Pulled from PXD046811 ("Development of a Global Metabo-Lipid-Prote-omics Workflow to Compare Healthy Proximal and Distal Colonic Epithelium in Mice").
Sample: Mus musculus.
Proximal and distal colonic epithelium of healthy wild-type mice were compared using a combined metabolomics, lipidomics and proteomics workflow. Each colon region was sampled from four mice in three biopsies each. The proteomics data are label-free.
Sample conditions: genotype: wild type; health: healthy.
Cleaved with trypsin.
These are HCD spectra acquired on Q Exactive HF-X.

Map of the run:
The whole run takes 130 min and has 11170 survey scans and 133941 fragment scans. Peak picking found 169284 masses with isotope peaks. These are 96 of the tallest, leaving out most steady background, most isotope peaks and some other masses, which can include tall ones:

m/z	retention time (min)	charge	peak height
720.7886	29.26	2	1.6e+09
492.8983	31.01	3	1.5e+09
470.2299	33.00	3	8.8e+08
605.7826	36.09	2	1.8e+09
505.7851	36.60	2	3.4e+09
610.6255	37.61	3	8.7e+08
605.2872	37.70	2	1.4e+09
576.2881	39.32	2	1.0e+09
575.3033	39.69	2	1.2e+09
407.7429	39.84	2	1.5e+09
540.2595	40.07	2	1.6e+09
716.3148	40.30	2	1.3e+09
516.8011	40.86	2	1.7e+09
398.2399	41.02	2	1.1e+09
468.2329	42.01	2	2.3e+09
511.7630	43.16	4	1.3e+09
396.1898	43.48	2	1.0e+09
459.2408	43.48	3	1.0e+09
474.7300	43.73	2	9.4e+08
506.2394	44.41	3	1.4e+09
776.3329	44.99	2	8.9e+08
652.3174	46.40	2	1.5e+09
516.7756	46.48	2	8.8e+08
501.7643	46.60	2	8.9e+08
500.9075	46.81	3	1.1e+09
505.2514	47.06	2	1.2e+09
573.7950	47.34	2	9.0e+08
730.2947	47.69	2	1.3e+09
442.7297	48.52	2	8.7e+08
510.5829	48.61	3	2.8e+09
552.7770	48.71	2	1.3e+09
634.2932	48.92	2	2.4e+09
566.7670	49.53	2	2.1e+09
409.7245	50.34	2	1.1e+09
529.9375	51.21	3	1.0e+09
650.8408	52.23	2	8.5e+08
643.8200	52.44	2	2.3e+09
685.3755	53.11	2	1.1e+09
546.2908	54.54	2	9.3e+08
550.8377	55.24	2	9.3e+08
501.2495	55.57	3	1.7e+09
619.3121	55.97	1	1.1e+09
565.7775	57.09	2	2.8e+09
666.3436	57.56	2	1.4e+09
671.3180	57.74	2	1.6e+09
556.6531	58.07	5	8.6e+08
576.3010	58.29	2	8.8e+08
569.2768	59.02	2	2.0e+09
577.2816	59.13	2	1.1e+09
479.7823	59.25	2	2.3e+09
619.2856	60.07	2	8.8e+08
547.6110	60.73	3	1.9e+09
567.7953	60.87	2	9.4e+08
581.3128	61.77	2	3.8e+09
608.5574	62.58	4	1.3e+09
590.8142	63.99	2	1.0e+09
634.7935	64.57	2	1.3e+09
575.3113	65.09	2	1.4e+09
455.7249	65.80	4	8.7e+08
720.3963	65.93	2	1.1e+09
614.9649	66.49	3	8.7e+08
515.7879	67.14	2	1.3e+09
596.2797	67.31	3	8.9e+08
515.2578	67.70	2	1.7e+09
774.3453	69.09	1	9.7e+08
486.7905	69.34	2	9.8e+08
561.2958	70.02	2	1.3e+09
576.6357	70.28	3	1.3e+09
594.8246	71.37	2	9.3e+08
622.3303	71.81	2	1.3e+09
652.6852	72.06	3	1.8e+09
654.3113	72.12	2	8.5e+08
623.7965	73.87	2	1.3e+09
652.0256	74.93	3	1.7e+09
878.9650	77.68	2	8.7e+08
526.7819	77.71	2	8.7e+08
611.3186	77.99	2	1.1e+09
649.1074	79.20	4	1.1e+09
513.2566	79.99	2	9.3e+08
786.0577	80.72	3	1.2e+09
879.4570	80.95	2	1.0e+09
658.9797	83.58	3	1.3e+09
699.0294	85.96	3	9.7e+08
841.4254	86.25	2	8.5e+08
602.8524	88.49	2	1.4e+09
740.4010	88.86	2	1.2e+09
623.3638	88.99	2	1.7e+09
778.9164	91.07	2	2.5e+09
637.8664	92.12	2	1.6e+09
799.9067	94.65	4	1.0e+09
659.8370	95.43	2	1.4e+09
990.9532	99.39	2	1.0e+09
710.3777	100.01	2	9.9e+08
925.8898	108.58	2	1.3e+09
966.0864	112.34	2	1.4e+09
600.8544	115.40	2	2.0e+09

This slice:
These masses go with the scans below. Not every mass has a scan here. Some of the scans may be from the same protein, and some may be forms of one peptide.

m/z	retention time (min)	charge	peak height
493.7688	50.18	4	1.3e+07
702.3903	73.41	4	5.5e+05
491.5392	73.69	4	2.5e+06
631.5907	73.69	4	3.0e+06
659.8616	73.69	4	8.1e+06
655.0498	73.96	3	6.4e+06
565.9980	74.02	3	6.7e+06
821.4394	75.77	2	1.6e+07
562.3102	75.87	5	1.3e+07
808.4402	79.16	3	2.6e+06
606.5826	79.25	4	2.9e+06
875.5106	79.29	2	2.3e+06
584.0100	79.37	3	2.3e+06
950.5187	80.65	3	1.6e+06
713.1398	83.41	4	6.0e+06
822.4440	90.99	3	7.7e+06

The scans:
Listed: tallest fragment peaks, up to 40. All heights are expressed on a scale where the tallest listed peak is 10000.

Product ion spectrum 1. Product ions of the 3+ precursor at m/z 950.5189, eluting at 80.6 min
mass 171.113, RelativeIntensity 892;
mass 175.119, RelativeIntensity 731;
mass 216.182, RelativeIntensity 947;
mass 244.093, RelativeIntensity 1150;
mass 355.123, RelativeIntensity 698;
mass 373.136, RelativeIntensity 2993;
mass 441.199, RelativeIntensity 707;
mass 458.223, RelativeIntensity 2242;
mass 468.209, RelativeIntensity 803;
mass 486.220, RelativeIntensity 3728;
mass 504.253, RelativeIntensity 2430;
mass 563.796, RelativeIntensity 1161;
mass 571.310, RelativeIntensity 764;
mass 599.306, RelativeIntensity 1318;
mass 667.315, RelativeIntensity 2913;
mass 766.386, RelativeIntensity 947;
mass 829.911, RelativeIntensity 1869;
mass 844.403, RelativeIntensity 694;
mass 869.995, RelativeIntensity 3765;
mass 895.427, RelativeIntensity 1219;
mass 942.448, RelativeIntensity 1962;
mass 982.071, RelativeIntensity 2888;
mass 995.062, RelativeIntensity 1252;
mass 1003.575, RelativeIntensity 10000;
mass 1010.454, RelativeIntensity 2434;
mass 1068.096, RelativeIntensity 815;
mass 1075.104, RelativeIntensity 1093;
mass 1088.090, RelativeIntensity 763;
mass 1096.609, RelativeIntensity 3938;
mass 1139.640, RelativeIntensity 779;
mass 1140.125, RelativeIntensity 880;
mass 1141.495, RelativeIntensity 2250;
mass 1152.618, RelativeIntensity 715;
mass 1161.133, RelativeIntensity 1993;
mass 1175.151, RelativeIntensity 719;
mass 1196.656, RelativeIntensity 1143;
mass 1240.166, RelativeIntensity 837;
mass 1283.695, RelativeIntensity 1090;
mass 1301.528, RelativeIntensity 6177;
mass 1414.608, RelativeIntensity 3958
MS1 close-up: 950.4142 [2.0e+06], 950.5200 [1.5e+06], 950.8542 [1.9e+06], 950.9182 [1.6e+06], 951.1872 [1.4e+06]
Hits:
#1 GLLSSAEGEPAVPVLSNHRPPQPLK(carb)GR (35%)
#2 anything else (65%)
Source protein: Carbonic anhydrase 1 (Ca1, P13634), if the peptide is right
Fragment ions:
mass 171.113, RelativeIntensity 892, annotation b2;
mass 175.119, RelativeIntensity 731, annotation y1;
mass 216.182, RelativeIntensity 947, annotation ?;
mass 244.093, RelativeIntensity 1150, annotation ?;
mass 355.123, RelativeIntensity 698, annotation ?;
mass 373.136, RelativeIntensity 2993, annotation ?;
mass 441.199, RelativeIntensity 707, annotation ?;
mass 458.223, RelativeIntensity 2242, annotation ?;
mass 468.209, RelativeIntensity 803, annotation ?;
mass 486.220, RelativeIntensity 3728, annotation ?;
mass 504.253, RelativeIntensity 2430, annotation ?;
mass 563.796, RelativeIntensity 1161, annotation ?;
mass 571.310, RelativeIntensity 764, annotation ?;
mass 599.306, RelativeIntensity 1318, annotation ?;
mass 667.315, RelativeIntensity 2913, annotation ?;
mass 766.386, RelativeIntensity 947, annotation ?;
mass 829.911, RelativeIntensity 1869, annotation ?;
mass 844.403, RelativeIntensity 694, annotation b9;
mass 869.995, RelativeIntensity 3765, annotation y15^2+;
mass 895.427, RelativeIntensity 1219, annotation ?;
mass 942.448, RelativeIntensity 1962, annotation ?;
mass 982.071, RelativeIntensity 2888, annotation ?;
mass 995.062, RelativeIntensity 1252, annotation y18-NH3^2+;
mass 1003.575, RelativeIntensity 10000, annotation y18^2+;
mass 1010.454, RelativeIntensity 2434, annotation ?;
mass 1068.096, RelativeIntensity 815, annotation y19^2+;
mass 1075.104, RelativeIntensity 1093, annotation ?;
mass 1088.090, RelativeIntensity 763, annotation y20-NH3^2+;
mass 1096.609, RelativeIntensity 3938, annotation y20^2+;
mass 1139.640, RelativeIntensity 779, annotation ?;
mass 1140.125, RelativeIntensity 880, annotation ?;
mass 1141.495, RelativeIntensity 2250, annotation ?;
mass 1152.618, RelativeIntensity 715, annotation y21-NH3^2+;
mass 1161.133, RelativeIntensity 1993, annotation y21^2+;
mass 1175.151, RelativeIntensity 719, annotation ?;
mass 1196.656, RelativeIntensity 1143, annotation y22^2+;
mass 1240.166, RelativeIntensity 837, annotation y23^2+;
mass 1283.695, RelativeIntensity 1090, annotation y24^2+;
mass 1301.528, RelativeIntensity 6177, annotation ?;
mass 1414.608, RelativeIntensity 3958, annotation ?

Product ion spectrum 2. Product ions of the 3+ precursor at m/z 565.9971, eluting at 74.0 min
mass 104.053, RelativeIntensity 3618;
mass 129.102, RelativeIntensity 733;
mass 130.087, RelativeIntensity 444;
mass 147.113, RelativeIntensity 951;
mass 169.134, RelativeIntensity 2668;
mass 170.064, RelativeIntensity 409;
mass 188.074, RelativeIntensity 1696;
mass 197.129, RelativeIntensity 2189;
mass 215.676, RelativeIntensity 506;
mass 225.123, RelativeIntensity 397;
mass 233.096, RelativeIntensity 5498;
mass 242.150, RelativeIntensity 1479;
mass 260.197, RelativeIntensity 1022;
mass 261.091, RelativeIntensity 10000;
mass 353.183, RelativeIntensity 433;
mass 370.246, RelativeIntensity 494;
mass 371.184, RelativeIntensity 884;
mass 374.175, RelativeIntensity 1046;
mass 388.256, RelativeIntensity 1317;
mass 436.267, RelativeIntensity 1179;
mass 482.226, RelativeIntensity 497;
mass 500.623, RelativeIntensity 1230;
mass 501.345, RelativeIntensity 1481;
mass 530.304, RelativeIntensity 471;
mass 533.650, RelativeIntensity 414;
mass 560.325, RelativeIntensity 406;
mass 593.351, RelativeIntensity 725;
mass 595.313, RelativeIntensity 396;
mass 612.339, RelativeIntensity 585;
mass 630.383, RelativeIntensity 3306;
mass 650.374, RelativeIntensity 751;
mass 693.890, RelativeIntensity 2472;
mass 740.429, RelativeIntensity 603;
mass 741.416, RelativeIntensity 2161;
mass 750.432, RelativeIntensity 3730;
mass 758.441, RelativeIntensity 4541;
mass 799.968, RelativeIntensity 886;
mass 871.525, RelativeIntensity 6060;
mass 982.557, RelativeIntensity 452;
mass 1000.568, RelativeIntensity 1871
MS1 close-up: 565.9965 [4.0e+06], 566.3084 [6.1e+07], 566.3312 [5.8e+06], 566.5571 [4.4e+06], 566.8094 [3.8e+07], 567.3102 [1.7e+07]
Hits:
#1 PVLSNHRPPQPLKGR (90%)
Source protein: Carbonic anhydrase 1 (Ca1, P13634)
Fragment ions:
mass 104.053, RelativeIntensity 3618, annotation ?;
mass 129.102, RelativeIntensity 733, annotation ?;
mass 130.087, RelativeIntensity 444, annotation ?;
mass 147.113, RelativeIntensity 951, annotation ?;
mass 169.134, RelativeIntensity 2668, annotation a2;
mass 170.064, RelativeIntensity 409, annotation ?;
mass 188.074, RelativeIntensity 1696, annotation ?;
mass 197.129, RelativeIntensity 2189, annotation b2;
mass 215.676, RelativeIntensity 506, annotation ?;
mass 225.123, RelativeIntensity 397, annotation ?;
mass 233.096, RelativeIntensity 5498, annotation ?;
mass 242.150, RelativeIntensity 1479, annotation ?;
mass 260.197, RelativeIntensity 1022, annotation ?;
mass 261.091, RelativeIntensity 10000, annotation ?;
mass 353.183, RelativeIntensity 433, annotation ?;
mass 370.246, RelativeIntensity 494, annotation ?;
mass 371.184, RelativeIntensity 884, annotation ?;
mass 374.175, RelativeIntensity 1046, annotation ?;
mass 388.256, RelativeIntensity 1317, annotation ?;
mass 436.267, RelativeIntensity 1179, annotation ?;
mass 482.226, RelativeIntensity 497, annotation ?;
mass 500.623, RelativeIntensity 1230, annotation y13^3+;
mass 501.345, RelativeIntensity 1481, annotation ?;
mass 530.304, RelativeIntensity 471, annotation ?;
mass 533.650, RelativeIntensity 414, annotation y14^3+;
mass 560.325, RelativeIntensity 406, annotation parent-NH3^3+;
mass 593.351, RelativeIntensity 725, annotation y10^2+;
mass 595.313, RelativeIntensity 396, annotation ?;
mass 612.339, RelativeIntensity 585, annotation b11^2+;
mass 630.383, RelativeIntensity 3306, annotation ?;
mass 650.374, RelativeIntensity 751, annotation y11^2+;
mass 693.890, RelativeIntensity 2472, annotation y12^2+;
mass 740.429, RelativeIntensity 603, annotation ?;
mass 741.416, RelativeIntensity 2161, annotation ?;
mass 750.432, RelativeIntensity 3730, annotation y13^2+;
mass 758.441, RelativeIntensity 4541, annotation ?;
mass 799.968, RelativeIntensity 886, annotation y14^2+;
mass 871.525, RelativeIntensity 6060, annotation ?;
mass 982.557, RelativeIntensity 452, annotation ?;
mass 1000.568, RelativeIntensity 1871, annotation ?

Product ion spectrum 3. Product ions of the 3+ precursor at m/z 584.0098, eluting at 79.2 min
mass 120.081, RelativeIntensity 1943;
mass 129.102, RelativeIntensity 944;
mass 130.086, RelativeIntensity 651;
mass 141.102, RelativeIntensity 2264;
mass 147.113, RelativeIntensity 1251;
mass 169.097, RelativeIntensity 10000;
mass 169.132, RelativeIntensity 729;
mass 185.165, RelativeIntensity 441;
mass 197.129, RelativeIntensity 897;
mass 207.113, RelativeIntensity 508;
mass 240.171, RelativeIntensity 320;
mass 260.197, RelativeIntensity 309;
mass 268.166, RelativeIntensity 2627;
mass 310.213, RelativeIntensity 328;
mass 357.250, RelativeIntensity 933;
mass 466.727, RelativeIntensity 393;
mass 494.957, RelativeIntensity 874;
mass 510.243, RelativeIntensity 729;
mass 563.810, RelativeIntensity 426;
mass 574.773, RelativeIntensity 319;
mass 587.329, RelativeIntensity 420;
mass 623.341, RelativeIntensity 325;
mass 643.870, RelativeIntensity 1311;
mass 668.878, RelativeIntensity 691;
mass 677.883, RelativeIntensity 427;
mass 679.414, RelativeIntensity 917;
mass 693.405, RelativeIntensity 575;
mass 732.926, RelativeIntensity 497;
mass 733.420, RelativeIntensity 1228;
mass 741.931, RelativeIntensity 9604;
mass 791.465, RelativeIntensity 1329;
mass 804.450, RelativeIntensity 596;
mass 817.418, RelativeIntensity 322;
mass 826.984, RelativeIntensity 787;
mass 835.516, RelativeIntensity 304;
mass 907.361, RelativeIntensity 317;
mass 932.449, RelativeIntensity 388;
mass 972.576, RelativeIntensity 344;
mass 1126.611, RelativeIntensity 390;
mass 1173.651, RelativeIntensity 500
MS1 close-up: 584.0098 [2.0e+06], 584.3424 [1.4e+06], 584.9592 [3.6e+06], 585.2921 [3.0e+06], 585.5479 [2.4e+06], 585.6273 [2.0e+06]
Hits:
#1 PAVPVLSNHRPPQPLK (99%)
Source protein: Carbonic anhydrase 1 (Ca1, P13634)
Fragment ions:
mass 120.081, RelativeIntensity 1943, annotation ?;
mass 129.102, RelativeIntensity 944, annotation y1-H2O;
mass 130.086, RelativeIntensity 651, annotation y1-NH3;
mass 141.102, RelativeIntensity 2264, annotation a2;
mass 147.113, RelativeIntensity 1251, annotation y1;
mass 169.097, RelativeIntensity 10000, annotation b2;
mass 169.132, RelativeIntensity 729, annotation int(VP-CO);
mass 185.165, RelativeIntensity 441, annotation ?;
mass 197.129, RelativeIntensity 897, annotation int(VP);
mass 207.113, RelativeIntensity 508, annotation ?;
mass 240.171, RelativeIntensity 320, annotation a3;
mass 260.197, RelativeIntensity 309, annotation y2;
mass 268.166, RelativeIntensity 2627, annotation b3;
mass 310.213, RelativeIntensity 328, annotation int(PVL);
mass 357.250, RelativeIntensity 933, annotation y3;
mass 466.727, RelativeIntensity 393, annotation ?;
mass 494.957, RelativeIntensity 874, annotation y13^3+;
mass 510.243, RelativeIntensity 729, annotation ?;
mass 563.810, RelativeIntensity 426, annotation ?;
mass 574.773, RelativeIntensity 319, annotation ?;
mass 587.329, RelativeIntensity 420, annotation y10^2+;
mass 623.341, RelativeIntensity 325, annotation ?;
mass 643.870, RelativeIntensity 1311, annotation y11^2+;
mass 668.878, RelativeIntensity 691, annotation ?;
mass 677.883, RelativeIntensity 427, annotation ?;
mass 679.414, RelativeIntensity 917, annotation y6;
mass 693.405, RelativeIntensity 575, annotation y12^2+;
mass 732.926, RelativeIntensity 497, annotation y13-H2O^2+;
mass 733.420, RelativeIntensity 1228, annotation y13-NH3^2+;
mass 741.931, RelativeIntensity 9604, annotation y13^2+;
mass 791.465, RelativeIntensity 1329, annotation y14^2+;
mass 804.450, RelativeIntensity 596, annotation ?;
mass 817.418, RelativeIntensity 322, annotation ?;
mass 826.984, RelativeIntensity 787, annotation y15^2+;
mass 835.516, RelativeIntensity 304, annotation y7;
mass 907.361, RelativeIntensity 317, annotation ?;
mass 932.449, RelativeIntensity 388, annotation ?;
mass 972.576, RelativeIntensity 344, annotation y8;
mass 1126.611, RelativeIntensity 390, annotation ?;
mass 1173.651, RelativeIntensity 500, annotation y10

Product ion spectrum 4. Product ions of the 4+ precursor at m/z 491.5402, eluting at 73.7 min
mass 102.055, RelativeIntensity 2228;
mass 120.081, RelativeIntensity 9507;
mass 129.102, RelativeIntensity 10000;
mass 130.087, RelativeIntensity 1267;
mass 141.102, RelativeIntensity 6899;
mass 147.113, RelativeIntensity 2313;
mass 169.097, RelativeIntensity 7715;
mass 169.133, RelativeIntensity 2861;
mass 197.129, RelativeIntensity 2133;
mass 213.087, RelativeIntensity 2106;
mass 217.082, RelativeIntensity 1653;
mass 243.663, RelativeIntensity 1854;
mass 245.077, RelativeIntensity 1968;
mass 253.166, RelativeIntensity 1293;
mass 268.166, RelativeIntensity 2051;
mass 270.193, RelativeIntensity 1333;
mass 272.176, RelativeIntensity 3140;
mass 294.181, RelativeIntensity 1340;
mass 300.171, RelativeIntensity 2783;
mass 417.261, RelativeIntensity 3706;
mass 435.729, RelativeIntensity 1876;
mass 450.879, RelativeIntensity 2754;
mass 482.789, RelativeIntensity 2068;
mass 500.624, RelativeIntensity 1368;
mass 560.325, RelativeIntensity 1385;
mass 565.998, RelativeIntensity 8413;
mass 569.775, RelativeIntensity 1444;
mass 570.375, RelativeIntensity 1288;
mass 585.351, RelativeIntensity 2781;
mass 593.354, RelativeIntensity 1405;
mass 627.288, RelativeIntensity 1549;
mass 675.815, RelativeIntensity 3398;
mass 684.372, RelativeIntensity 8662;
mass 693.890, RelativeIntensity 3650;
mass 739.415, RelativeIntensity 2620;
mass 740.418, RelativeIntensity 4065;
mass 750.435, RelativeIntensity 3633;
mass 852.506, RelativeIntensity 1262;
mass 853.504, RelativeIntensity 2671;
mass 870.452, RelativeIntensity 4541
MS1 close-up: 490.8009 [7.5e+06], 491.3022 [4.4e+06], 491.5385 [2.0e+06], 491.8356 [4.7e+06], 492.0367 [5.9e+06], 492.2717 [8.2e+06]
Against scan 3, this peptide measures about 213.12 Da heavier. The peaks in common include scan 3's b2 and b3. Moved by the same mass, divided by the ion's charge: that scan's y3 to 570.375 (y5 here), y10^2+ to 693.890 (y12^2+ here), y11^2+ to 750.435 (y13^2+ here), y13^3+ to 565.998 (y15^3+ here).
Hits:
#1 PAVPVLSNHRPPQPLKGR (90%)
Source protein: Carbonic anhydrase 1 (Ca1, P13634)
Fragment ions:
mass 102.055, RelativeIntensity 2228, annotation ?;
mass 120.081, RelativeIntensity 9507, annotation ?;
mass 129.102, RelativeIntensity 10000, annotation ?;
mass 130.087, RelativeIntensity 1267, annotation ?;
mass 141.102, RelativeIntensity 6899, annotation a2;
mass 147.113, RelativeIntensity 2313, annotation ?;
mass 169.097, RelativeIntensity 7715, annotation b2;
mass 169.133, RelativeIntensity 2861, annotation ?;
mass 197.129, RelativeIntensity 2133, annotation ?;
mass 213.087, RelativeIntensity 2106, annotation ?;
mass 217.082, RelativeIntensity 1653, annotation ?;
mass 243.663, RelativeIntensity 1854, annotation ?;
mass 245.077, RelativeIntensity 1968, annotation ?;
mass 253.166, RelativeIntensity 1293, annotation ?;
mass 268.166, RelativeIntensity 2051, annotation b3;
mass 270.193, RelativeIntensity 1333, annotation ?;
mass 272.176, RelativeIntensity 3140, annotation ?;
mass 294.181, RelativeIntensity 1340, annotation ?;
mass 300.171, RelativeIntensity 2783, annotation ?;
mass 417.261, RelativeIntensity 3706, annotation ?;
mass 435.729, RelativeIntensity 1876, annotation ?;
mass 450.879, RelativeIntensity 2754, annotation ?;
mass 482.789, RelativeIntensity 2068, annotation ?;
mass 500.624, RelativeIntensity 1368, annotation y13^3+;
mass 560.325, RelativeIntensity 1385, annotation ?;
mass 565.998, RelativeIntensity 8413, annotation y15^3+;
mass 569.775, RelativeIntensity 1444, annotation ?;
mass 570.375, RelativeIntensity 1288, annotation y5;
mass 585.351, RelativeIntensity 2781, annotation ?;
mass 593.354, RelativeIntensity 1405, annotation y10^2+;
mass 627.288, RelativeIntensity 1549, annotation ?;
mass 675.815, RelativeIntensity 3398, annotation ?;
mass 684.372, RelativeIntensity 8662, annotation ?;
mass 693.890, RelativeIntensity 3650, annotation y12^2+;
mass 739.415, RelativeIntensity 2620, annotation ?;
mass 740.418, RelativeIntensity 4065, annotation ?;
mass 750.435, RelativeIntensity 3633, annotation y13^2+;
mass 852.506, RelativeIntensity 1262, annotation ?;
mass 853.504, RelativeIntensity 2671, annotation ?;
mass 870.452, RelativeIntensity 4541, annotation ?

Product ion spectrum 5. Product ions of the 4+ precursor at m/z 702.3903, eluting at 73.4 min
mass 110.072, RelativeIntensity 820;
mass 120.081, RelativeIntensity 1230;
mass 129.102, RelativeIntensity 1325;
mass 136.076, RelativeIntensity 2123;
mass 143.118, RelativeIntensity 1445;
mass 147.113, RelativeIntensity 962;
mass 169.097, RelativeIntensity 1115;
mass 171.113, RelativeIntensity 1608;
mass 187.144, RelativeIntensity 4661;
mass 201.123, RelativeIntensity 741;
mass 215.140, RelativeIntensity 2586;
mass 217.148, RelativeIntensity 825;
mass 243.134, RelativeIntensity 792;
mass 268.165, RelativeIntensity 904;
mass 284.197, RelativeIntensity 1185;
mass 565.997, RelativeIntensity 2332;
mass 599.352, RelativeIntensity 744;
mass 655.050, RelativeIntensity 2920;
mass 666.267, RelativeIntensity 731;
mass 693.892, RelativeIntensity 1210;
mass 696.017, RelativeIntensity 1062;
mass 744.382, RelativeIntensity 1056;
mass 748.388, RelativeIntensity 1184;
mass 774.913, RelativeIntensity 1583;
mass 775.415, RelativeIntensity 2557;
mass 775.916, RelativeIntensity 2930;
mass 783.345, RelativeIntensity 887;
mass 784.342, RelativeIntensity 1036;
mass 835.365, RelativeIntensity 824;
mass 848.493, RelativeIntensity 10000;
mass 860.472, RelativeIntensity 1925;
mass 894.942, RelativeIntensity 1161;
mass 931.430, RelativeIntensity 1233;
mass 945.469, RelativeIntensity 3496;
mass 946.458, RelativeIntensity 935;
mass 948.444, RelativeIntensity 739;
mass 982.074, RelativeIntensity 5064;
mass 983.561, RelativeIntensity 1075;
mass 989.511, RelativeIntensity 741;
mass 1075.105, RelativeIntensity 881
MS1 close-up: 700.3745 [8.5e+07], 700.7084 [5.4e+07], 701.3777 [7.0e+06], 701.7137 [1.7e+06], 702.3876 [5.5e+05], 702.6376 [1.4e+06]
Hits:
#1 GLLSSAEGEPAVPVLSNHRPPQPLKGR (60%)
#2 anything else (40%)
Source protein: Carbonic anhydrase 1 (Ca1, P13634), if the peptide is right
Fragment ions:
mass 110.072, RelativeIntensity 820, annotation imm H;
mass 120.081, RelativeIntensity 1230, annotation ?;
mass 129.102, RelativeIntensity 1325, annotation ?;
mass 136.076, RelativeIntensity 2123, annotation ?;
mass 143.118, RelativeIntensity 1445, annotation a2;
mass 147.113, RelativeIntensity 962, annotation ?;
mass 169.097, RelativeIntensity 1115, annotation ?;
mass 171.113, RelativeIntensity 1608, annotation b2;
mass 187.144, RelativeIntensity 4661, annotation ?;
mass 201.123, RelativeIntensity 741, annotation ?;
mass 215.140, RelativeIntensity 2586, annotation ?;
mass 217.148, RelativeIntensity 825, annotation ?;
mass 243.134, RelativeIntensity 792, annotation ?;
mass 268.165, RelativeIntensity 904, annotation int(PAV);
mass 284.197, RelativeIntensity 1185, annotation b3;
mass 565.997, RelativeIntensity 2332, annotation y15^3+;
mass 599.352, RelativeIntensity 744, annotation ?;
mass 655.050, RelativeIntensity 2920, annotation y18^3+;
mass 666.267, RelativeIntensity 731, annotation ?;
mass 693.892, RelativeIntensity 1210, annotation y12^2+;
mass 696.017, RelativeIntensity 1062, annotation ?;
mass 744.382, RelativeIntensity 1056, annotation ?;
mass 748.388, RelativeIntensity 1184, annotation ?;
mass 774.913, RelativeIntensity 1583, annotation ?;
mass 775.415, RelativeIntensity 2557, annotation ?;
mass 775.916, RelativeIntensity 2930, annotation ?;
mass 783.345, RelativeIntensity 887, annotation ?;
mass 784.342, RelativeIntensity 1036, annotation ?;
mass 835.365, RelativeIntensity 824, annotation ?;
mass 848.493, RelativeIntensity 10000, annotation y15^2+;
mass 860.472, RelativeIntensity 1925, annotation ?;
mass 894.942, RelativeIntensity 1161, annotation ?;
mass 931.430, RelativeIntensity 1233, annotation ?;
mass 945.469, RelativeIntensity 3496, annotation ?;
mass 946.458, RelativeIntensity 935, annotation ?;
mass 948.444, RelativeIntensity 739, annotation ?;
mass 982.074, RelativeIntensity 5064, annotation y18^2+;
mass 983.561, RelativeIntensity 1075, annotation ?;
mass 989.511, RelativeIntensity 741, annotation ?;
mass 1075.105, RelativeIntensity 881, annotation y20^2+

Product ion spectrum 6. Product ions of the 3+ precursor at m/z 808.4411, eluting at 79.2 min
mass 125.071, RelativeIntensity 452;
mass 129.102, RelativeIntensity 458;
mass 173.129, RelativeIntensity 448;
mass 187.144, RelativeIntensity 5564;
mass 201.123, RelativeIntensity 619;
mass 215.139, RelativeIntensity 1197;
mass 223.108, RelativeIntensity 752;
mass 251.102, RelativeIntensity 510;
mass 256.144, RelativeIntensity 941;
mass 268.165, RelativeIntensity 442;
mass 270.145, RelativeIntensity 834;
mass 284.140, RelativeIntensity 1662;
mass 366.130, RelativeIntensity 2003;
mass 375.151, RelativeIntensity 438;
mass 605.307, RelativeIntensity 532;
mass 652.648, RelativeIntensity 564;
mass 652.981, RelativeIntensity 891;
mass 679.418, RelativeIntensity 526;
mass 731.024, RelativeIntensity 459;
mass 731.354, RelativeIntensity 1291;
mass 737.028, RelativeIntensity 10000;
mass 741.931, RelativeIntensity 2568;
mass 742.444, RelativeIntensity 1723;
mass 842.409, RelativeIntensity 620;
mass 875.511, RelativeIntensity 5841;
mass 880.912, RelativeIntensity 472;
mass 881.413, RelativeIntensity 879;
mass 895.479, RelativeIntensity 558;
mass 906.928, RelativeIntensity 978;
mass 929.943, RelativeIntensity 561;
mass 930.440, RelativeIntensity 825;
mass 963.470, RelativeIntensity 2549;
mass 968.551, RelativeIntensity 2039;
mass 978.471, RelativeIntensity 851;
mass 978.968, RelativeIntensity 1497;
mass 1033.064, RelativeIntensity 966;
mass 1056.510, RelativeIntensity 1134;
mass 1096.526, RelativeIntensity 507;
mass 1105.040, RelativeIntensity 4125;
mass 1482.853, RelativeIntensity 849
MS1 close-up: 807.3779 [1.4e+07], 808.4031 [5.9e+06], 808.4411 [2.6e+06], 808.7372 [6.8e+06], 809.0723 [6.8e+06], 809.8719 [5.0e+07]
Hits:
#1 LSSAEGEPAVPVLSNHRPPQPLK (90%)
Source protein: Carbonic anhydrase 1 (Ca1, P13634)
Fragment ions:
mass 125.071, RelativeIntensity 452, annotation ?;
mass 129.102, RelativeIntensity 458, annotation y1-H2O;
mass 173.129, RelativeIntensity 448, annotation a2;
mass 187.144, RelativeIntensity 5564, annotation ?;
mass 201.123, RelativeIntensity 619, annotation b2;
mass 215.139, RelativeIntensity 1197, annotation ?;
mass 223.108, RelativeIntensity 752, annotation ?;
mass 251.102, RelativeIntensity 510, annotation ?;
mass 256.144, RelativeIntensity 941, annotation ?;
mass 268.165, RelativeIntensity 442, annotation int(PAV);
mass 270.145, RelativeIntensity 834, annotation b3-H2O;
mass 284.140, RelativeIntensity 1662, annotation ?;
mass 366.130, RelativeIntensity 2003, annotation ?;
mass 375.151, RelativeIntensity 438, annotation int(SSAE);
mass 605.307, RelativeIntensity 532, annotation ?;
mass 652.648, RelativeIntensity 564, annotation ?;
mass 652.981, RelativeIntensity 891, annotation ?;
mass 679.418, RelativeIntensity 526, annotation y6;
mass 731.024, RelativeIntensity 459, annotation ?;
mass 731.354, RelativeIntensity 1291, annotation ?;
mass 737.028, RelativeIntensity 10000, annotation ?;
mass 741.931, RelativeIntensity 2568, annotation y13^2+;
mass 742.444, RelativeIntensity 1723, annotation ?;
mass 842.409, RelativeIntensity 620, annotation ?;
mass 875.511, RelativeIntensity 5841, annotation y16^2+;
mass 880.912, RelativeIntensity 472, annotation ?;
mass 881.413, RelativeIntensity 879, annotation ?;
mass 895.479, RelativeIntensity 558, annotation ?;
mass 906.928, RelativeIntensity 978, annotation ?;
mass 929.943, RelativeIntensity 561, annotation ?;
mass 930.440, RelativeIntensity 825, annotation ?;
mass 963.470, RelativeIntensity 2549, annotation ?;
mass 968.551, RelativeIntensity 2039, annotation y18^2+;
mass 978.471, RelativeIntensity 851, annotation ?;
mass 978.968, RelativeIntensity 1497, annotation ?;
mass 1033.064, RelativeIntensity 966, annotation y19^2+;
mass 1056.510, RelativeIntensity 1134, annotation ?;
mass 1096.526, RelativeIntensity 507, annotation ?;
mass 1105.040, RelativeIntensity 4125, annotation ?;
mass 1482.853, RelativeIntensity 849, annotation y13

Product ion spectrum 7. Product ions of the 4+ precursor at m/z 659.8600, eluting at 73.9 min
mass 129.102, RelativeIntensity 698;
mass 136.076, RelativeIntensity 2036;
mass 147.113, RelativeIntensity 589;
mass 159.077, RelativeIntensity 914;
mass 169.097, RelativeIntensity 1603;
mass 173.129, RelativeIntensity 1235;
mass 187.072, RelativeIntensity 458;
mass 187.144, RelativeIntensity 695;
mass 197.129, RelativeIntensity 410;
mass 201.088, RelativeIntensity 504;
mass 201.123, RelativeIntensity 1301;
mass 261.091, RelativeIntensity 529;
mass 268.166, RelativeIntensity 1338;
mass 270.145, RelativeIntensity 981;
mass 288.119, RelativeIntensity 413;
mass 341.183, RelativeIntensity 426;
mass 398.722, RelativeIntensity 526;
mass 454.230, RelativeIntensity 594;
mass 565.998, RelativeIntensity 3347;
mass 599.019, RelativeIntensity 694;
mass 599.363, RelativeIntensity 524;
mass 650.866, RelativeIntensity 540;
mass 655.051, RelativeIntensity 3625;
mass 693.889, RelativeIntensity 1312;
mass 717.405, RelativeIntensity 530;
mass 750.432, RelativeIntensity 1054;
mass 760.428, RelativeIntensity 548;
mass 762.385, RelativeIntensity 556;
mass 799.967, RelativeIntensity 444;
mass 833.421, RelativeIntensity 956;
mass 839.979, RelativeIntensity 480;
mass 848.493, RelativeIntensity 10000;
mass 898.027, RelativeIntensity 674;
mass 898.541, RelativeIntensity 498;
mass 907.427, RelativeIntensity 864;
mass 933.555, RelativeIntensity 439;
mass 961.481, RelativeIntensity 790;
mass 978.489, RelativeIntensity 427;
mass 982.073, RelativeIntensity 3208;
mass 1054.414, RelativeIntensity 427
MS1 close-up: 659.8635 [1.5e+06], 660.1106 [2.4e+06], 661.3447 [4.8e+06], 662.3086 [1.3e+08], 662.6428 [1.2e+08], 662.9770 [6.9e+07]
Against scan 6, the neutral mass is about 213.11 Da heavier. Recurring here: scan 6's b2. Moved by the same mass, divided by the ion's charge: scan 6's y13^2+ to 848.493 (y15^2+ here), y16^2+ to 982.073 (y18^2+ here).
Hits:
#1 LSSAEGEPAVPVLSNHRPPQPLKGR (90%)
Source protein: Carbonic anhydrase 1 (Ca1, P13634)
Fragment ions:
mass 129.102, RelativeIntensity 698, annotation ?;
mass 136.076, RelativeIntensity 2036, annotation ?;
mass 147.113, RelativeIntensity 589, annotation ?;
mass 159.077, RelativeIntensity 914, annotation int(SA);
mass 169.097, RelativeIntensity 1603, annotation int(PA);
mass 173.129, RelativeIntensity 1235, annotation a2;
mass 187.072, RelativeIntensity 458, annotation int(EG);
mass 187.144, RelativeIntensity 695, annotation ?;
mass 197.129, RelativeIntensity 410, annotation int(VP);
mass 201.088, RelativeIntensity 504, annotation int(AE);
mass 201.123, RelativeIntensity 1301, annotation b2;
mass 261.091, RelativeIntensity 529, annotation ?;
mass 268.166, RelativeIntensity 1338, annotation int(PAV);
mass 270.145, RelativeIntensity 981, annotation b3-H2O;
mass 288.119, RelativeIntensity 413, annotation int(SAE);
mass 341.183, RelativeIntensity 426, annotation b4-H2O;
mass 398.722, RelativeIntensity 526, annotation ?;
mass 454.230, RelativeIntensity 594, annotation ?;
mass 565.998, RelativeIntensity 3347, annotation y15^3+;
mass 599.019, RelativeIntensity 694, annotation y16^3+;
mass 599.363, RelativeIntensity 524, annotation ?;
mass 650.866, RelativeIntensity 540, annotation ?;
mass 655.051, RelativeIntensity 3625, annotation y18^3+;
mass 693.889, RelativeIntensity 1312, annotation y12^2+;
mass 717.405, RelativeIntensity 530, annotation ?;
mass 750.432, RelativeIntensity 1054, annotation y13^2+;
mass 760.428, RelativeIntensity 548, annotation ?;
mass 762.385, RelativeIntensity 556, annotation ?;
mass 799.967, RelativeIntensity 444, annotation y14^2+;
mass 833.421, RelativeIntensity 956, annotation ?;
mass 839.979, RelativeIntensity 480, annotation y15-NH3^2+;
mass 848.493, RelativeIntensity 10000, annotation y15^2+;
mass 898.027, RelativeIntensity 674, annotation y16^2+;
mass 898.541, RelativeIntensity 498, annotation ?;
mass 907.427, RelativeIntensity 864, annotation ?;
mass 933.555, RelativeIntensity 439, annotation y17^2+;
mass 961.481, RelativeIntensity 790, annotation ?;
mass 978.489, RelativeIntensity 427, annotation ?;
mass 982.073, RelativeIntensity 3208, annotation y18^2+;
mass 1054.414, RelativeIntensity 427, annotation ?

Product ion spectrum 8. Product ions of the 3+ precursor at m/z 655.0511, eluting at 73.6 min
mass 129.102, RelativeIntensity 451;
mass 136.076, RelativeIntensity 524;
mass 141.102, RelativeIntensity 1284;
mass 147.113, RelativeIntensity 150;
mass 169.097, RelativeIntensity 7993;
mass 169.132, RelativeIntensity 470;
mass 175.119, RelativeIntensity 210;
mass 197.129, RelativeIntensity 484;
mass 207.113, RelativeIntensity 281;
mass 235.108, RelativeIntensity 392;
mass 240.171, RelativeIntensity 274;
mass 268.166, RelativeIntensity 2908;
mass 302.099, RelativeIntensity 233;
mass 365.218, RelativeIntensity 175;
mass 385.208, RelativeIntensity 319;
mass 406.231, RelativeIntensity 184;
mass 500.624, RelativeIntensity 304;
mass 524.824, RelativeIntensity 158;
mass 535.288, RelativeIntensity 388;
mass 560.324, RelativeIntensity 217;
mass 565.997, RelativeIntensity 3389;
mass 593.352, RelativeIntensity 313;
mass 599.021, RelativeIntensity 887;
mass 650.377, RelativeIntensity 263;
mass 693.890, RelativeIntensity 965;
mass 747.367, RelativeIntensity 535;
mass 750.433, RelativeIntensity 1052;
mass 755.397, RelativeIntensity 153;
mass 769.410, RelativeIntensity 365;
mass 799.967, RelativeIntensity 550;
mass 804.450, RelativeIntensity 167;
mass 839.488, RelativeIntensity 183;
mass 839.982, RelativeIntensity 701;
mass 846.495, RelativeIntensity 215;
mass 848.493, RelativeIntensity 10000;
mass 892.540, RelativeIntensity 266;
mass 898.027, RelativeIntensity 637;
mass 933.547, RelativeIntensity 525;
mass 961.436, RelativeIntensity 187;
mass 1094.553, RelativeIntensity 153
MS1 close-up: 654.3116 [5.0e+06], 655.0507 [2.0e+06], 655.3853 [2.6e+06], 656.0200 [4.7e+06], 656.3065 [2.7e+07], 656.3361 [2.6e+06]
Same neutral mass as scan 4, at another charge and at about the same time. Recurring here: that scan's b2, b3, y10^2+, y12^2+, y13^2+ and y15^3+.
Hits:
#1 PAVPVLSNHRPPQPLKGR (99%)
Source protein: Carbonic anhydrase 1 (Ca1, P13634)
Fragment ions:
mass 129.102, RelativeIntensity 451, annotation ?;
mass 136.076, RelativeIntensity 524, annotation ?;
mass 141.102, RelativeIntensity 1284, annotation a2;
mass 147.113, RelativeIntensity 150, annotation ?;
mass 169.097, RelativeIntensity 7993, annotation b2;
mass 169.132, RelativeIntensity 470, annotation int(VP-CO);
mass 175.119, RelativeIntensity 210, annotation y1;
mass 197.129, RelativeIntensity 484, annotation int(VP);
mass 207.113, RelativeIntensity 281, annotation ?;
mass 235.108, RelativeIntensity 392, annotation ?;
mass 240.171, RelativeIntensity 274, annotation a3;
mass 268.166, RelativeIntensity 2908, annotation b3;
mass 302.099, RelativeIntensity 233, annotation ?;
mass 365.218, RelativeIntensity 175, annotation b4;
mass 385.208, RelativeIntensity 319, annotation ?;
mass 406.231, RelativeIntensity 184, annotation ?;
mass 500.624, RelativeIntensity 304, annotation ?;
mass 524.824, RelativeIntensity 158, annotation y9^2+;
mass 535.288, RelativeIntensity 388, annotation ?;
mass 560.324, RelativeIntensity 217, annotation ?;
mass 565.997, RelativeIntensity 3389, annotation y15^3+;
mass 593.352, RelativeIntensity 313, annotation y10^2+;
mass 599.021, RelativeIntensity 887, annotation y16^3+;
mass 650.377, RelativeIntensity 263, annotation y11^2+;
mass 693.890, RelativeIntensity 965, annotation y12^2+;
mass 747.367, RelativeIntensity 535, annotation ?;
mass 750.433, RelativeIntensity 1052, annotation y13^2+;
mass 755.397, RelativeIntensity 153, annotation ?;
mass 769.410, RelativeIntensity 365, annotation ?;
mass 799.967, RelativeIntensity 550, annotation y14^2+;
mass 804.450, RelativeIntensity 167, annotation ?;
mass 839.488, RelativeIntensity 183, annotation y15-H2O^2+;
mass 839.982, RelativeIntensity 701, annotation y15-NH3^2+;
mass 846.495, RelativeIntensity 215, annotation ?;
mass 848.493, RelativeIntensity 10000, annotation y15^2+;
mass 892.540, RelativeIntensity 266, annotation y8;
mass 898.027, RelativeIntensity 637, annotation y16^2+;
mass 933.547, RelativeIntensity 525, annotation y17^2+;
mass 961.436, RelativeIntensity 187, annotation ?;
mass 1094.553, RelativeIntensity 153, annotation ?

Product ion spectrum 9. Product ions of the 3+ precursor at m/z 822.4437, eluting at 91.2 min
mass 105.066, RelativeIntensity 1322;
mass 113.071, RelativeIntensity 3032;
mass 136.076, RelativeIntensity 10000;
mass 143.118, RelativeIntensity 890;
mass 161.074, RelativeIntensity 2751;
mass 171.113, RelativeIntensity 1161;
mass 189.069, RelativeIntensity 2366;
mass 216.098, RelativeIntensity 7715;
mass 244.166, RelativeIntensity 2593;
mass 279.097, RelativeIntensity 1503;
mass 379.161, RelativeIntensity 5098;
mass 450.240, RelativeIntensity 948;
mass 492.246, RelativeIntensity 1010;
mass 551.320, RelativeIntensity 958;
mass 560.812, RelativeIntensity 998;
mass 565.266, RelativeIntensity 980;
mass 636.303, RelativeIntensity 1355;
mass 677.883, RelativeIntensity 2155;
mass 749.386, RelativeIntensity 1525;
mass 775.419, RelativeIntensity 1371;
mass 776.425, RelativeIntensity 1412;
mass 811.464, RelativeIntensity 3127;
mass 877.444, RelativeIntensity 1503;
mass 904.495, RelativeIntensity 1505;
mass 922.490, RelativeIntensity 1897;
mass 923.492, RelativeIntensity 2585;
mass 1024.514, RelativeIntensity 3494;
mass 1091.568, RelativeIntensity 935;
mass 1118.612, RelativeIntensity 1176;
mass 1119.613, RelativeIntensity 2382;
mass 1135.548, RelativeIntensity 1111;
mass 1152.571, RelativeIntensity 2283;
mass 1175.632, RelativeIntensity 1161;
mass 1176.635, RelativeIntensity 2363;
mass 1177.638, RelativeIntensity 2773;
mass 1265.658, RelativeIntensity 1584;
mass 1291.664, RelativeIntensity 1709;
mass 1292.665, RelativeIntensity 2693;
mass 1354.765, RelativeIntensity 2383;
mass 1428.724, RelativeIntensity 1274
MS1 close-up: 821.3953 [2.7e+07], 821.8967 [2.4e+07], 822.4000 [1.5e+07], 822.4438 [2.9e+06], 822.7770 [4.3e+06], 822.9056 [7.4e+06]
Hits:
#1 GLLSSAEGEPAVPVLSNHRPPQPL (90%)
Source protein: Carbonic anhydrase 1 (Ca1, P13634)
Fragment ions:
mass 105.066, RelativeIntensity 1322, annotation ?;
mass 113.071, RelativeIntensity 3032, annotation ?;
mass 136.076, RelativeIntensity 10000, annotation ?;
mass 143.118, RelativeIntensity 890, annotation a2;
mass 161.074, RelativeIntensity 2751, annotation ?;
mass 171.113, RelativeIntensity 1161, annotation b2;
mass 189.069, RelativeIntensity 2366, annotation ?;
mass 216.098, RelativeIntensity 7715, annotation ?;
mass 244.166, RelativeIntensity 2593, annotation ?;
mass 279.097, RelativeIntensity 1503, annotation ?;
mass 379.161, RelativeIntensity 5098, annotation ?;
mass 450.240, RelativeIntensity 948, annotation ?;
mass 492.246, RelativeIntensity 1010, annotation ?;
mass 551.320, RelativeIntensity 958, annotation y5;
mass 560.812, RelativeIntensity 998, annotation ?;
mass 565.266, RelativeIntensity 980, annotation ?;
mass 636.303, RelativeIntensity 1355, annotation ?;
mass 677.883, RelativeIntensity 2155, annotation y12^2+;
mass 749.386, RelativeIntensity 1525, annotation ?;
mass 775.419, RelativeIntensity 1371, annotation ?;
mass 776.425, RelativeIntensity 1412, annotation ?;
mass 811.464, RelativeIntensity 3127, annotation y15^2+;
mass 877.444, RelativeIntensity 1503, annotation ?;
mass 904.495, RelativeIntensity 1505, annotation y17^2+;
mass 922.490, RelativeIntensity 1897, annotation ?;
mass 923.492, RelativeIntensity 2585, annotation ?;
mass 1024.514, RelativeIntensity 3494, annotation ?;
mass 1091.568, RelativeIntensity 935, annotation y21^2+;
mass 1118.612, RelativeIntensity 1176, annotation ?;
mass 1119.613, RelativeIntensity 2382, annotation ?;
mass 1135.548, RelativeIntensity 1111, annotation ?;
mass 1152.571, RelativeIntensity 2283, annotation ?;
mass 1175.632, RelativeIntensity 1161, annotation ?;
mass 1176.635, RelativeIntensity 2363, annotation ?;
mass 1177.638, RelativeIntensity 2773, annotation ?;
mass 1265.658, RelativeIntensity 1584, annotation ?;
mass 1291.664, RelativeIntensity 1709, annotation ?;
mass 1292.665, RelativeIntensity 2693, annotation ?;
mass 1354.765, RelativeIntensity 2383, annotation y12;
mass 1428.724, RelativeIntensity 1274, annotation ?

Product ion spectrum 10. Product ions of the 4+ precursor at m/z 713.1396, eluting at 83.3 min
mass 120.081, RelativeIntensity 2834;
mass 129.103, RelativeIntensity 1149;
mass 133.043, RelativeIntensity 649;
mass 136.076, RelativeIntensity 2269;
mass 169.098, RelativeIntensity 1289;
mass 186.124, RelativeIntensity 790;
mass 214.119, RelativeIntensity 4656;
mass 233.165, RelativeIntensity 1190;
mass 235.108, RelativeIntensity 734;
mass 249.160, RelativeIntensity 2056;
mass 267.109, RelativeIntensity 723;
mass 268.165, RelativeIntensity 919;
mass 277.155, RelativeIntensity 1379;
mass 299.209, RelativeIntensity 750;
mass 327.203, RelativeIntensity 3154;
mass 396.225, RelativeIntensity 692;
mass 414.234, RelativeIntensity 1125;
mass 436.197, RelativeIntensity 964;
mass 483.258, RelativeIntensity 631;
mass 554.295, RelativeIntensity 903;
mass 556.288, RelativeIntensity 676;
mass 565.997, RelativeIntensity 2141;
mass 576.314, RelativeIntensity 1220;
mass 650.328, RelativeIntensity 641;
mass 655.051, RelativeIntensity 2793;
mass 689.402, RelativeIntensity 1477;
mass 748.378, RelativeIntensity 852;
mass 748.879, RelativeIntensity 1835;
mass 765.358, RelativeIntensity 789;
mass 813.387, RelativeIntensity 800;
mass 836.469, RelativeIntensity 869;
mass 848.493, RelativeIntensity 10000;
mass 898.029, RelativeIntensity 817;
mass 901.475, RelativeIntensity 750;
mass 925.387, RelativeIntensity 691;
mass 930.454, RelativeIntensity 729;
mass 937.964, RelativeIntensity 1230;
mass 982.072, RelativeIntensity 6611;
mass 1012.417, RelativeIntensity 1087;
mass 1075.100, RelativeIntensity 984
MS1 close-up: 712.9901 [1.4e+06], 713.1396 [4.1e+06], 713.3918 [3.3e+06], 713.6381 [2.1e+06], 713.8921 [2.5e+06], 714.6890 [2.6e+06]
Hits:
#1 (carb)-GLLSSAEGEPAVPVLSNHRPPQPLKGR (35%)
#2 anything else (65%)
Source protein: Carbonic anhydrase 1 (Ca1, P13634), if the peptide is right
Fragment ions:
mass 120.081, RelativeIntensity 2834, annotation ?;
mass 129.103, RelativeIntensity 1149, annotation ?;
mass 133.043, RelativeIntensity 649, annotation ?;
mass 136.076, RelativeIntensity 2269, annotation ?;
mass 169.098, RelativeIntensity 1289, annotation int(PA);
mass 186.124, RelativeIntensity 790, annotation a2;
mass 214.119, RelativeIntensity 4656, annotation b2;
mass 233.165, RelativeIntensity 1190, annotation ?;
mass 235.108, RelativeIntensity 734, annotation ?;
mass 249.160, RelativeIntensity 2056, annotation ?;
mass 267.109, RelativeIntensity 723, annotation ?;
mass 268.165, RelativeIntensity 919, annotation int(PAV);
mass 277.155, RelativeIntensity 1379, annotation ?;
mass 299.209, RelativeIntensity 750, annotation a3;
mass 327.203, RelativeIntensity 3154, annotation b3;
mass 396.225, RelativeIntensity 692, annotation b4-H2O;
mass 414.234, RelativeIntensity 1125, annotation b4;
mass 436.197, RelativeIntensity 964, annotation ?;
mass 483.258, RelativeIntensity 631, annotation b5-H2O;
mass 554.295, RelativeIntensity 903, annotation b6-H2O;
mass 556.288, RelativeIntensity 676, annotation ?;
mass 565.997, RelativeIntensity 2141, annotation y15^3+;
mass 576.314, RelativeIntensity 1220, annotation ?;
mass 650.328, RelativeIntensity 641, annotation ?;
mass 655.051, RelativeIntensity 2793, annotation y18^3+;
mass 689.402, RelativeIntensity 1477, annotation ?;
mass 748.378, RelativeIntensity 852, annotation ?;
mass 748.879, RelativeIntensity 1835, annotation ?;
mass 765.358, RelativeIntensity 789, annotation ?;
mass 813.387, RelativeIntensity 800, annotation ?;
mass 836.469, RelativeIntensity 869, annotation ?;
mass 848.493, RelativeIntensity 10000, annotation y15^2+;
mass 898.029, RelativeIntensity 817, annotation y16^2+;
mass 901.475, RelativeIntensity 750, annotation ?;
mass 925.387, RelativeIntensity 691, annotation ?;
mass 930.454, RelativeIntensity 729, annotation ?;
mass 937.964, RelativeIntensity 1230, annotation ?;
mass 982.072, RelativeIntensity 6611, annotation y18^2+;
mass 1012.417, RelativeIntensity 1087, annotation ?;
mass 1075.100, RelativeIntensity 984, annotation y20^2+

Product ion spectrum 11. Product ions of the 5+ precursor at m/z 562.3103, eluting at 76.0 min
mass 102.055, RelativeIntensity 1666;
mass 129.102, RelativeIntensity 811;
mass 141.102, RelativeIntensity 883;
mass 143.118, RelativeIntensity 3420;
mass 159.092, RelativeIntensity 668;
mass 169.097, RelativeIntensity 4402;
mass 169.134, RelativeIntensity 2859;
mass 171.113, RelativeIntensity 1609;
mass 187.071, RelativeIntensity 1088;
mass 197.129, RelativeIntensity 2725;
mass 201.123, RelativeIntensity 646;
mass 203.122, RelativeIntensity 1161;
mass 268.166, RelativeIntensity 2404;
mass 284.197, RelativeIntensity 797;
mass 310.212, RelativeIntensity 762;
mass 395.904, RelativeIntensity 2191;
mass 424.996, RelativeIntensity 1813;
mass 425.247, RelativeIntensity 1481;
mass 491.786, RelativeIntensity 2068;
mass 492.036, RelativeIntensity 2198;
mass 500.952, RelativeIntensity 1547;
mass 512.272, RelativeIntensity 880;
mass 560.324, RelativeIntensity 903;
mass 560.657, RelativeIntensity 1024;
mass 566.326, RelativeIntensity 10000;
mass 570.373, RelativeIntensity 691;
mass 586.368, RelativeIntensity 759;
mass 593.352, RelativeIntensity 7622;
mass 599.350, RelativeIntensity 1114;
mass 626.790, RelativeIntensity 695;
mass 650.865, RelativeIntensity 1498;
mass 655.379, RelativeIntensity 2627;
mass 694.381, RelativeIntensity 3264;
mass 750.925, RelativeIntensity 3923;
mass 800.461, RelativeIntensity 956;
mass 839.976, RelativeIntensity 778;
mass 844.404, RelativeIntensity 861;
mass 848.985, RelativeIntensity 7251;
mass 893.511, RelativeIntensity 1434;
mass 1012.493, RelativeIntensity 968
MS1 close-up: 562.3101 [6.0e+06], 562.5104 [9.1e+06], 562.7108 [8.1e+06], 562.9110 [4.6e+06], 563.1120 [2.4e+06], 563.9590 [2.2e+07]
Hits:
#1 GLLSSAEGEPAVPVLSN(deam)HRPPQPLKGR (85%)
#2 anything else (15%)
Source protein: Carbonic anhydrase 1 (Ca1, P13634)
Fragment ions:
mass 102.055, RelativeIntensity 1666, annotation imm E;
mass 129.102, RelativeIntensity 811, annotation ?;
mass 141.102, RelativeIntensity 883, annotation int(PA-CO);
mass 143.118, RelativeIntensity 3420, annotation a2;
mass 159.092, RelativeIntensity 668, annotation ?;
mass 169.097, RelativeIntensity 4402, annotation int(PA);
mass 169.134, RelativeIntensity 2859, annotation int(VP-CO);
mass 171.113, RelativeIntensity 1609, annotation b2;
mass 187.071, RelativeIntensity 1088, annotation int(EG);
mass 197.129, RelativeIntensity 2725, annotation int(VP);
mass 201.123, RelativeIntensity 646, annotation int(LS);
mass 203.122, RelativeIntensity 1161, annotation ?;
mass 268.166, RelativeIntensity 2404, annotation int(PAV);
mass 284.197, RelativeIntensity 797, annotation b3;
mass 310.212, RelativeIntensity 762, annotation int(PVL);
mass 395.904, RelativeIntensity 2191, annotation y10^3+;
mass 424.996, RelativeIntensity 1813, annotation ?;
mass 425.247, RelativeIntensity 1481, annotation ?;
mass 491.786, RelativeIntensity 2068, annotation ?;
mass 492.036, RelativeIntensity 2198, annotation ?;
mass 500.952, RelativeIntensity 1547, annotation y13^3+;
mass 512.272, RelativeIntensity 880, annotation int(PVLSN(deam));
mass 560.324, RelativeIntensity 903, annotation ?;
mass 560.657, RelativeIntensity 1024, annotation ?;
mass 566.326, RelativeIntensity 10000, annotation y15^3+;
mass 570.373, RelativeIntensity 691, annotation y5;
mass 586.368, RelativeIntensity 759, annotation ?;
mass 593.352, RelativeIntensity 7622, annotation y10^2+;
mass 599.350, RelativeIntensity 1114, annotation y16^3+;
mass 626.790, RelativeIntensity 695, annotation ?;
mass 650.865, RelativeIntensity 1498, annotation y11^2+;
mass 655.379, RelativeIntensity 2627, annotation y18^3+;
mass 694.381, RelativeIntensity 3264, annotation y12^2+;
mass 750.925, RelativeIntensity 3923, annotation y13^2+;
mass 800.461, RelativeIntensity 956, annotation y14^2+;
mass 839.976, RelativeIntensity 778, annotation y15-H2O^2+;
mass 844.404, RelativeIntensity 861, annotation b9;
mass 848.985, RelativeIntensity 7251, annotation y15^2+;
mass 893.511, RelativeIntensity 1434, annotation ?;
mass 1012.493, RelativeIntensity 968, annotation b11

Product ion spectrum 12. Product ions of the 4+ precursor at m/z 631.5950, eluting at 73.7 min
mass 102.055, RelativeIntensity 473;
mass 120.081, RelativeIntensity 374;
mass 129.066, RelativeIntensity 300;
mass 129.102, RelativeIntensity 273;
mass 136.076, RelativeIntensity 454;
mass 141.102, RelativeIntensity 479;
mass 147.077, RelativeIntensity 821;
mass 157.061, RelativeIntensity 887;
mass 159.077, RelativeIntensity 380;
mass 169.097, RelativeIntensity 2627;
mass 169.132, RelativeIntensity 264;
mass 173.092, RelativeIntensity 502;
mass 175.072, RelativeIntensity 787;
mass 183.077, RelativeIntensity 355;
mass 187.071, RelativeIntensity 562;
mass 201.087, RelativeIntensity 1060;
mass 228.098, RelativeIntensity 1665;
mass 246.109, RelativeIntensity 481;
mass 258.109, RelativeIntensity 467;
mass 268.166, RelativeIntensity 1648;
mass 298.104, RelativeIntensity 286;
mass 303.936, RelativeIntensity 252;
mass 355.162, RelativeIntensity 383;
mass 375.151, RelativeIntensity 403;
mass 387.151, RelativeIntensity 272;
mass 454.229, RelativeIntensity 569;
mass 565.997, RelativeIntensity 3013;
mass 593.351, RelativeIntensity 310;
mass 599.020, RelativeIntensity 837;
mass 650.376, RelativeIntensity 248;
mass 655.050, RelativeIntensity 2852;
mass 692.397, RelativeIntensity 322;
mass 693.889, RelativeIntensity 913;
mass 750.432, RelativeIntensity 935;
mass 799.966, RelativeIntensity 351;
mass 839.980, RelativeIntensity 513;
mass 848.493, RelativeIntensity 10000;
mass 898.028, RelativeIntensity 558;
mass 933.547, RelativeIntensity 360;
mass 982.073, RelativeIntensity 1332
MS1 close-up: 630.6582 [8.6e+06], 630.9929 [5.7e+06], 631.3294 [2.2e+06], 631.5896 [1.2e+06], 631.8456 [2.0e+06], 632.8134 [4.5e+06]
Relative to scan 7, the neutral mass is about 113.06 Da lighter. The two peak together, so the shorter may have broken off the longer in the ion source. The peaks in common include scan 7's y14^2+, y15^2+, y15^3+, y16^2+, y16^3+, y17^2+, y18^2+ and y18^3+.
Hits:
#1 SSAEGEPAVPVLSNHRPPQPLKGR (99%)
Source protein: Carbonic anhydrase 1 (Ca1, P13634)
Fragment ions:
mass 102.055, RelativeIntensity 473, annotation imm E;
mass 120.081, RelativeIntensity 374, annotation ?;
mass 129.066, RelativeIntensity 300, annotation ?;
mass 129.102, RelativeIntensity 273, annotation ?;
mass 136.076, RelativeIntensity 454, annotation ?;
mass 141.102, RelativeIntensity 479, annotation int(PA-CO);
mass 147.077, RelativeIntensity 821, annotation a2;
mass 157.061, RelativeIntensity 887, annotation b2-H2O;
mass 159.077, RelativeIntensity 380, annotation int(SA);
mass 169.097, RelativeIntensity 2627, annotation int(PA);
mass 169.132, RelativeIntensity 264, annotation ?;
mass 173.092, RelativeIntensity 502, annotation int(AE-CO);
mass 175.072, RelativeIntensity 787, annotation b2;
mass 183.077, RelativeIntensity 355, annotation int(AE-H2O);
mass 187.071, RelativeIntensity 562, annotation int(EG);
mass 201.087, RelativeIntensity 1060, annotation int(AE);
mass 228.098, RelativeIntensity 1665, annotation b3-H2O;
mass 246.109, RelativeIntensity 481, annotation b3;
mass 258.109, RelativeIntensity 467, annotation int(AEG);
mass 268.166, RelativeIntensity 1648, annotation int(PAV);
mass 298.104, RelativeIntensity 286, annotation ?;
mass 303.936, RelativeIntensity 252, annotation ?;
mass 355.162, RelativeIntensity 383, annotation int(GEPA);
mass 375.151, RelativeIntensity 403, annotation b4;
mass 387.151, RelativeIntensity 272, annotation int(AEGE);
mass 454.229, RelativeIntensity 569, annotation ?;
mass 565.997, RelativeIntensity 3013, annotation y15^3+;
mass 593.351, RelativeIntensity 310, annotation y10^2+;
mass 599.020, RelativeIntensity 837, annotation y16^3+;
mass 650.376, RelativeIntensity 248, annotation y11^2+;
mass 655.050, RelativeIntensity 2852, annotation y18^3+;
mass 692.397, RelativeIntensity 322, annotation ?;
mass 693.889, RelativeIntensity 913, annotation y12^2+;
mass 750.432, RelativeIntensity 935, annotation y13^2+;
mass 799.966, RelativeIntensity 351, annotation y14^2+;
mass 839.980, RelativeIntensity 513, annotation y15-NH3^2+;
mass 848.493, RelativeIntensity 10000, annotation y15^2+;
mass 898.028, RelativeIntensity 558, annotation y16^2+;
mass 933.547, RelativeIntensity 360, annotation y17^2+;
mass 982.073, RelativeIntensity 1332, annotation y18^2+

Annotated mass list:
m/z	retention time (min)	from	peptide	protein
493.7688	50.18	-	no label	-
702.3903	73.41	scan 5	GLLSSAEGEPAVPVLSNHRPPQPLKGR (uncertain)	Ca1, if the peptide is right
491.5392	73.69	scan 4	PAVPVLSNHRPPQPLKGR	Ca1
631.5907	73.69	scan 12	SSAEGEPAVPVLSNHRPPQPLKGR	Ca1
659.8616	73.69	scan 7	LSSAEGEPAVPVLSNHRPPQPLKGR	Ca1
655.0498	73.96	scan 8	PAVPVLSNHRPPQPLKGR	Ca1
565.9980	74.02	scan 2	PVLSNHRPPQPLKGR	Ca1
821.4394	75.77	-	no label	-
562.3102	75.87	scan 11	GLLSSAEGEPAVPVLSN(deam)HRPPQPLKGR	Ca1
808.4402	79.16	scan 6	LSSAEGEPAVPVLSNHRPPQPLK	Ca1
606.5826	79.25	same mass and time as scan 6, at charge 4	LSSAEGEPAVPVLSNHRPPQPLK	Ca1
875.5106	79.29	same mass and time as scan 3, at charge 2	PAVPVLSNHRPPQPLK	Ca1
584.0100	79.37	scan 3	PAVPVLSNHRPPQPLK	Ca1
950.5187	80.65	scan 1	GLLSSAEGEPAVPVLSNHRPPQPLK(carb)GR (only a guess)	Ca1, if the peptide is right
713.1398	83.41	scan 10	(carb)-GLLSSAEGEPAVPVLSNHRPPQPLKGR (only a guess)	Ca1, if the peptide is right
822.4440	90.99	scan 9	GLLSSAEGEPAVPVLSNHRPPQPL	Ca1

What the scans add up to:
- Scans 2, 3, 4, 6, 7, 8, 9, 11 and 12: 8 peptides of Carbonic anhydrase 1 (Ca1, P13634). These scans cover residues 229-255 of its 261 residues. Scans 1, 5 and 10 may belong here too.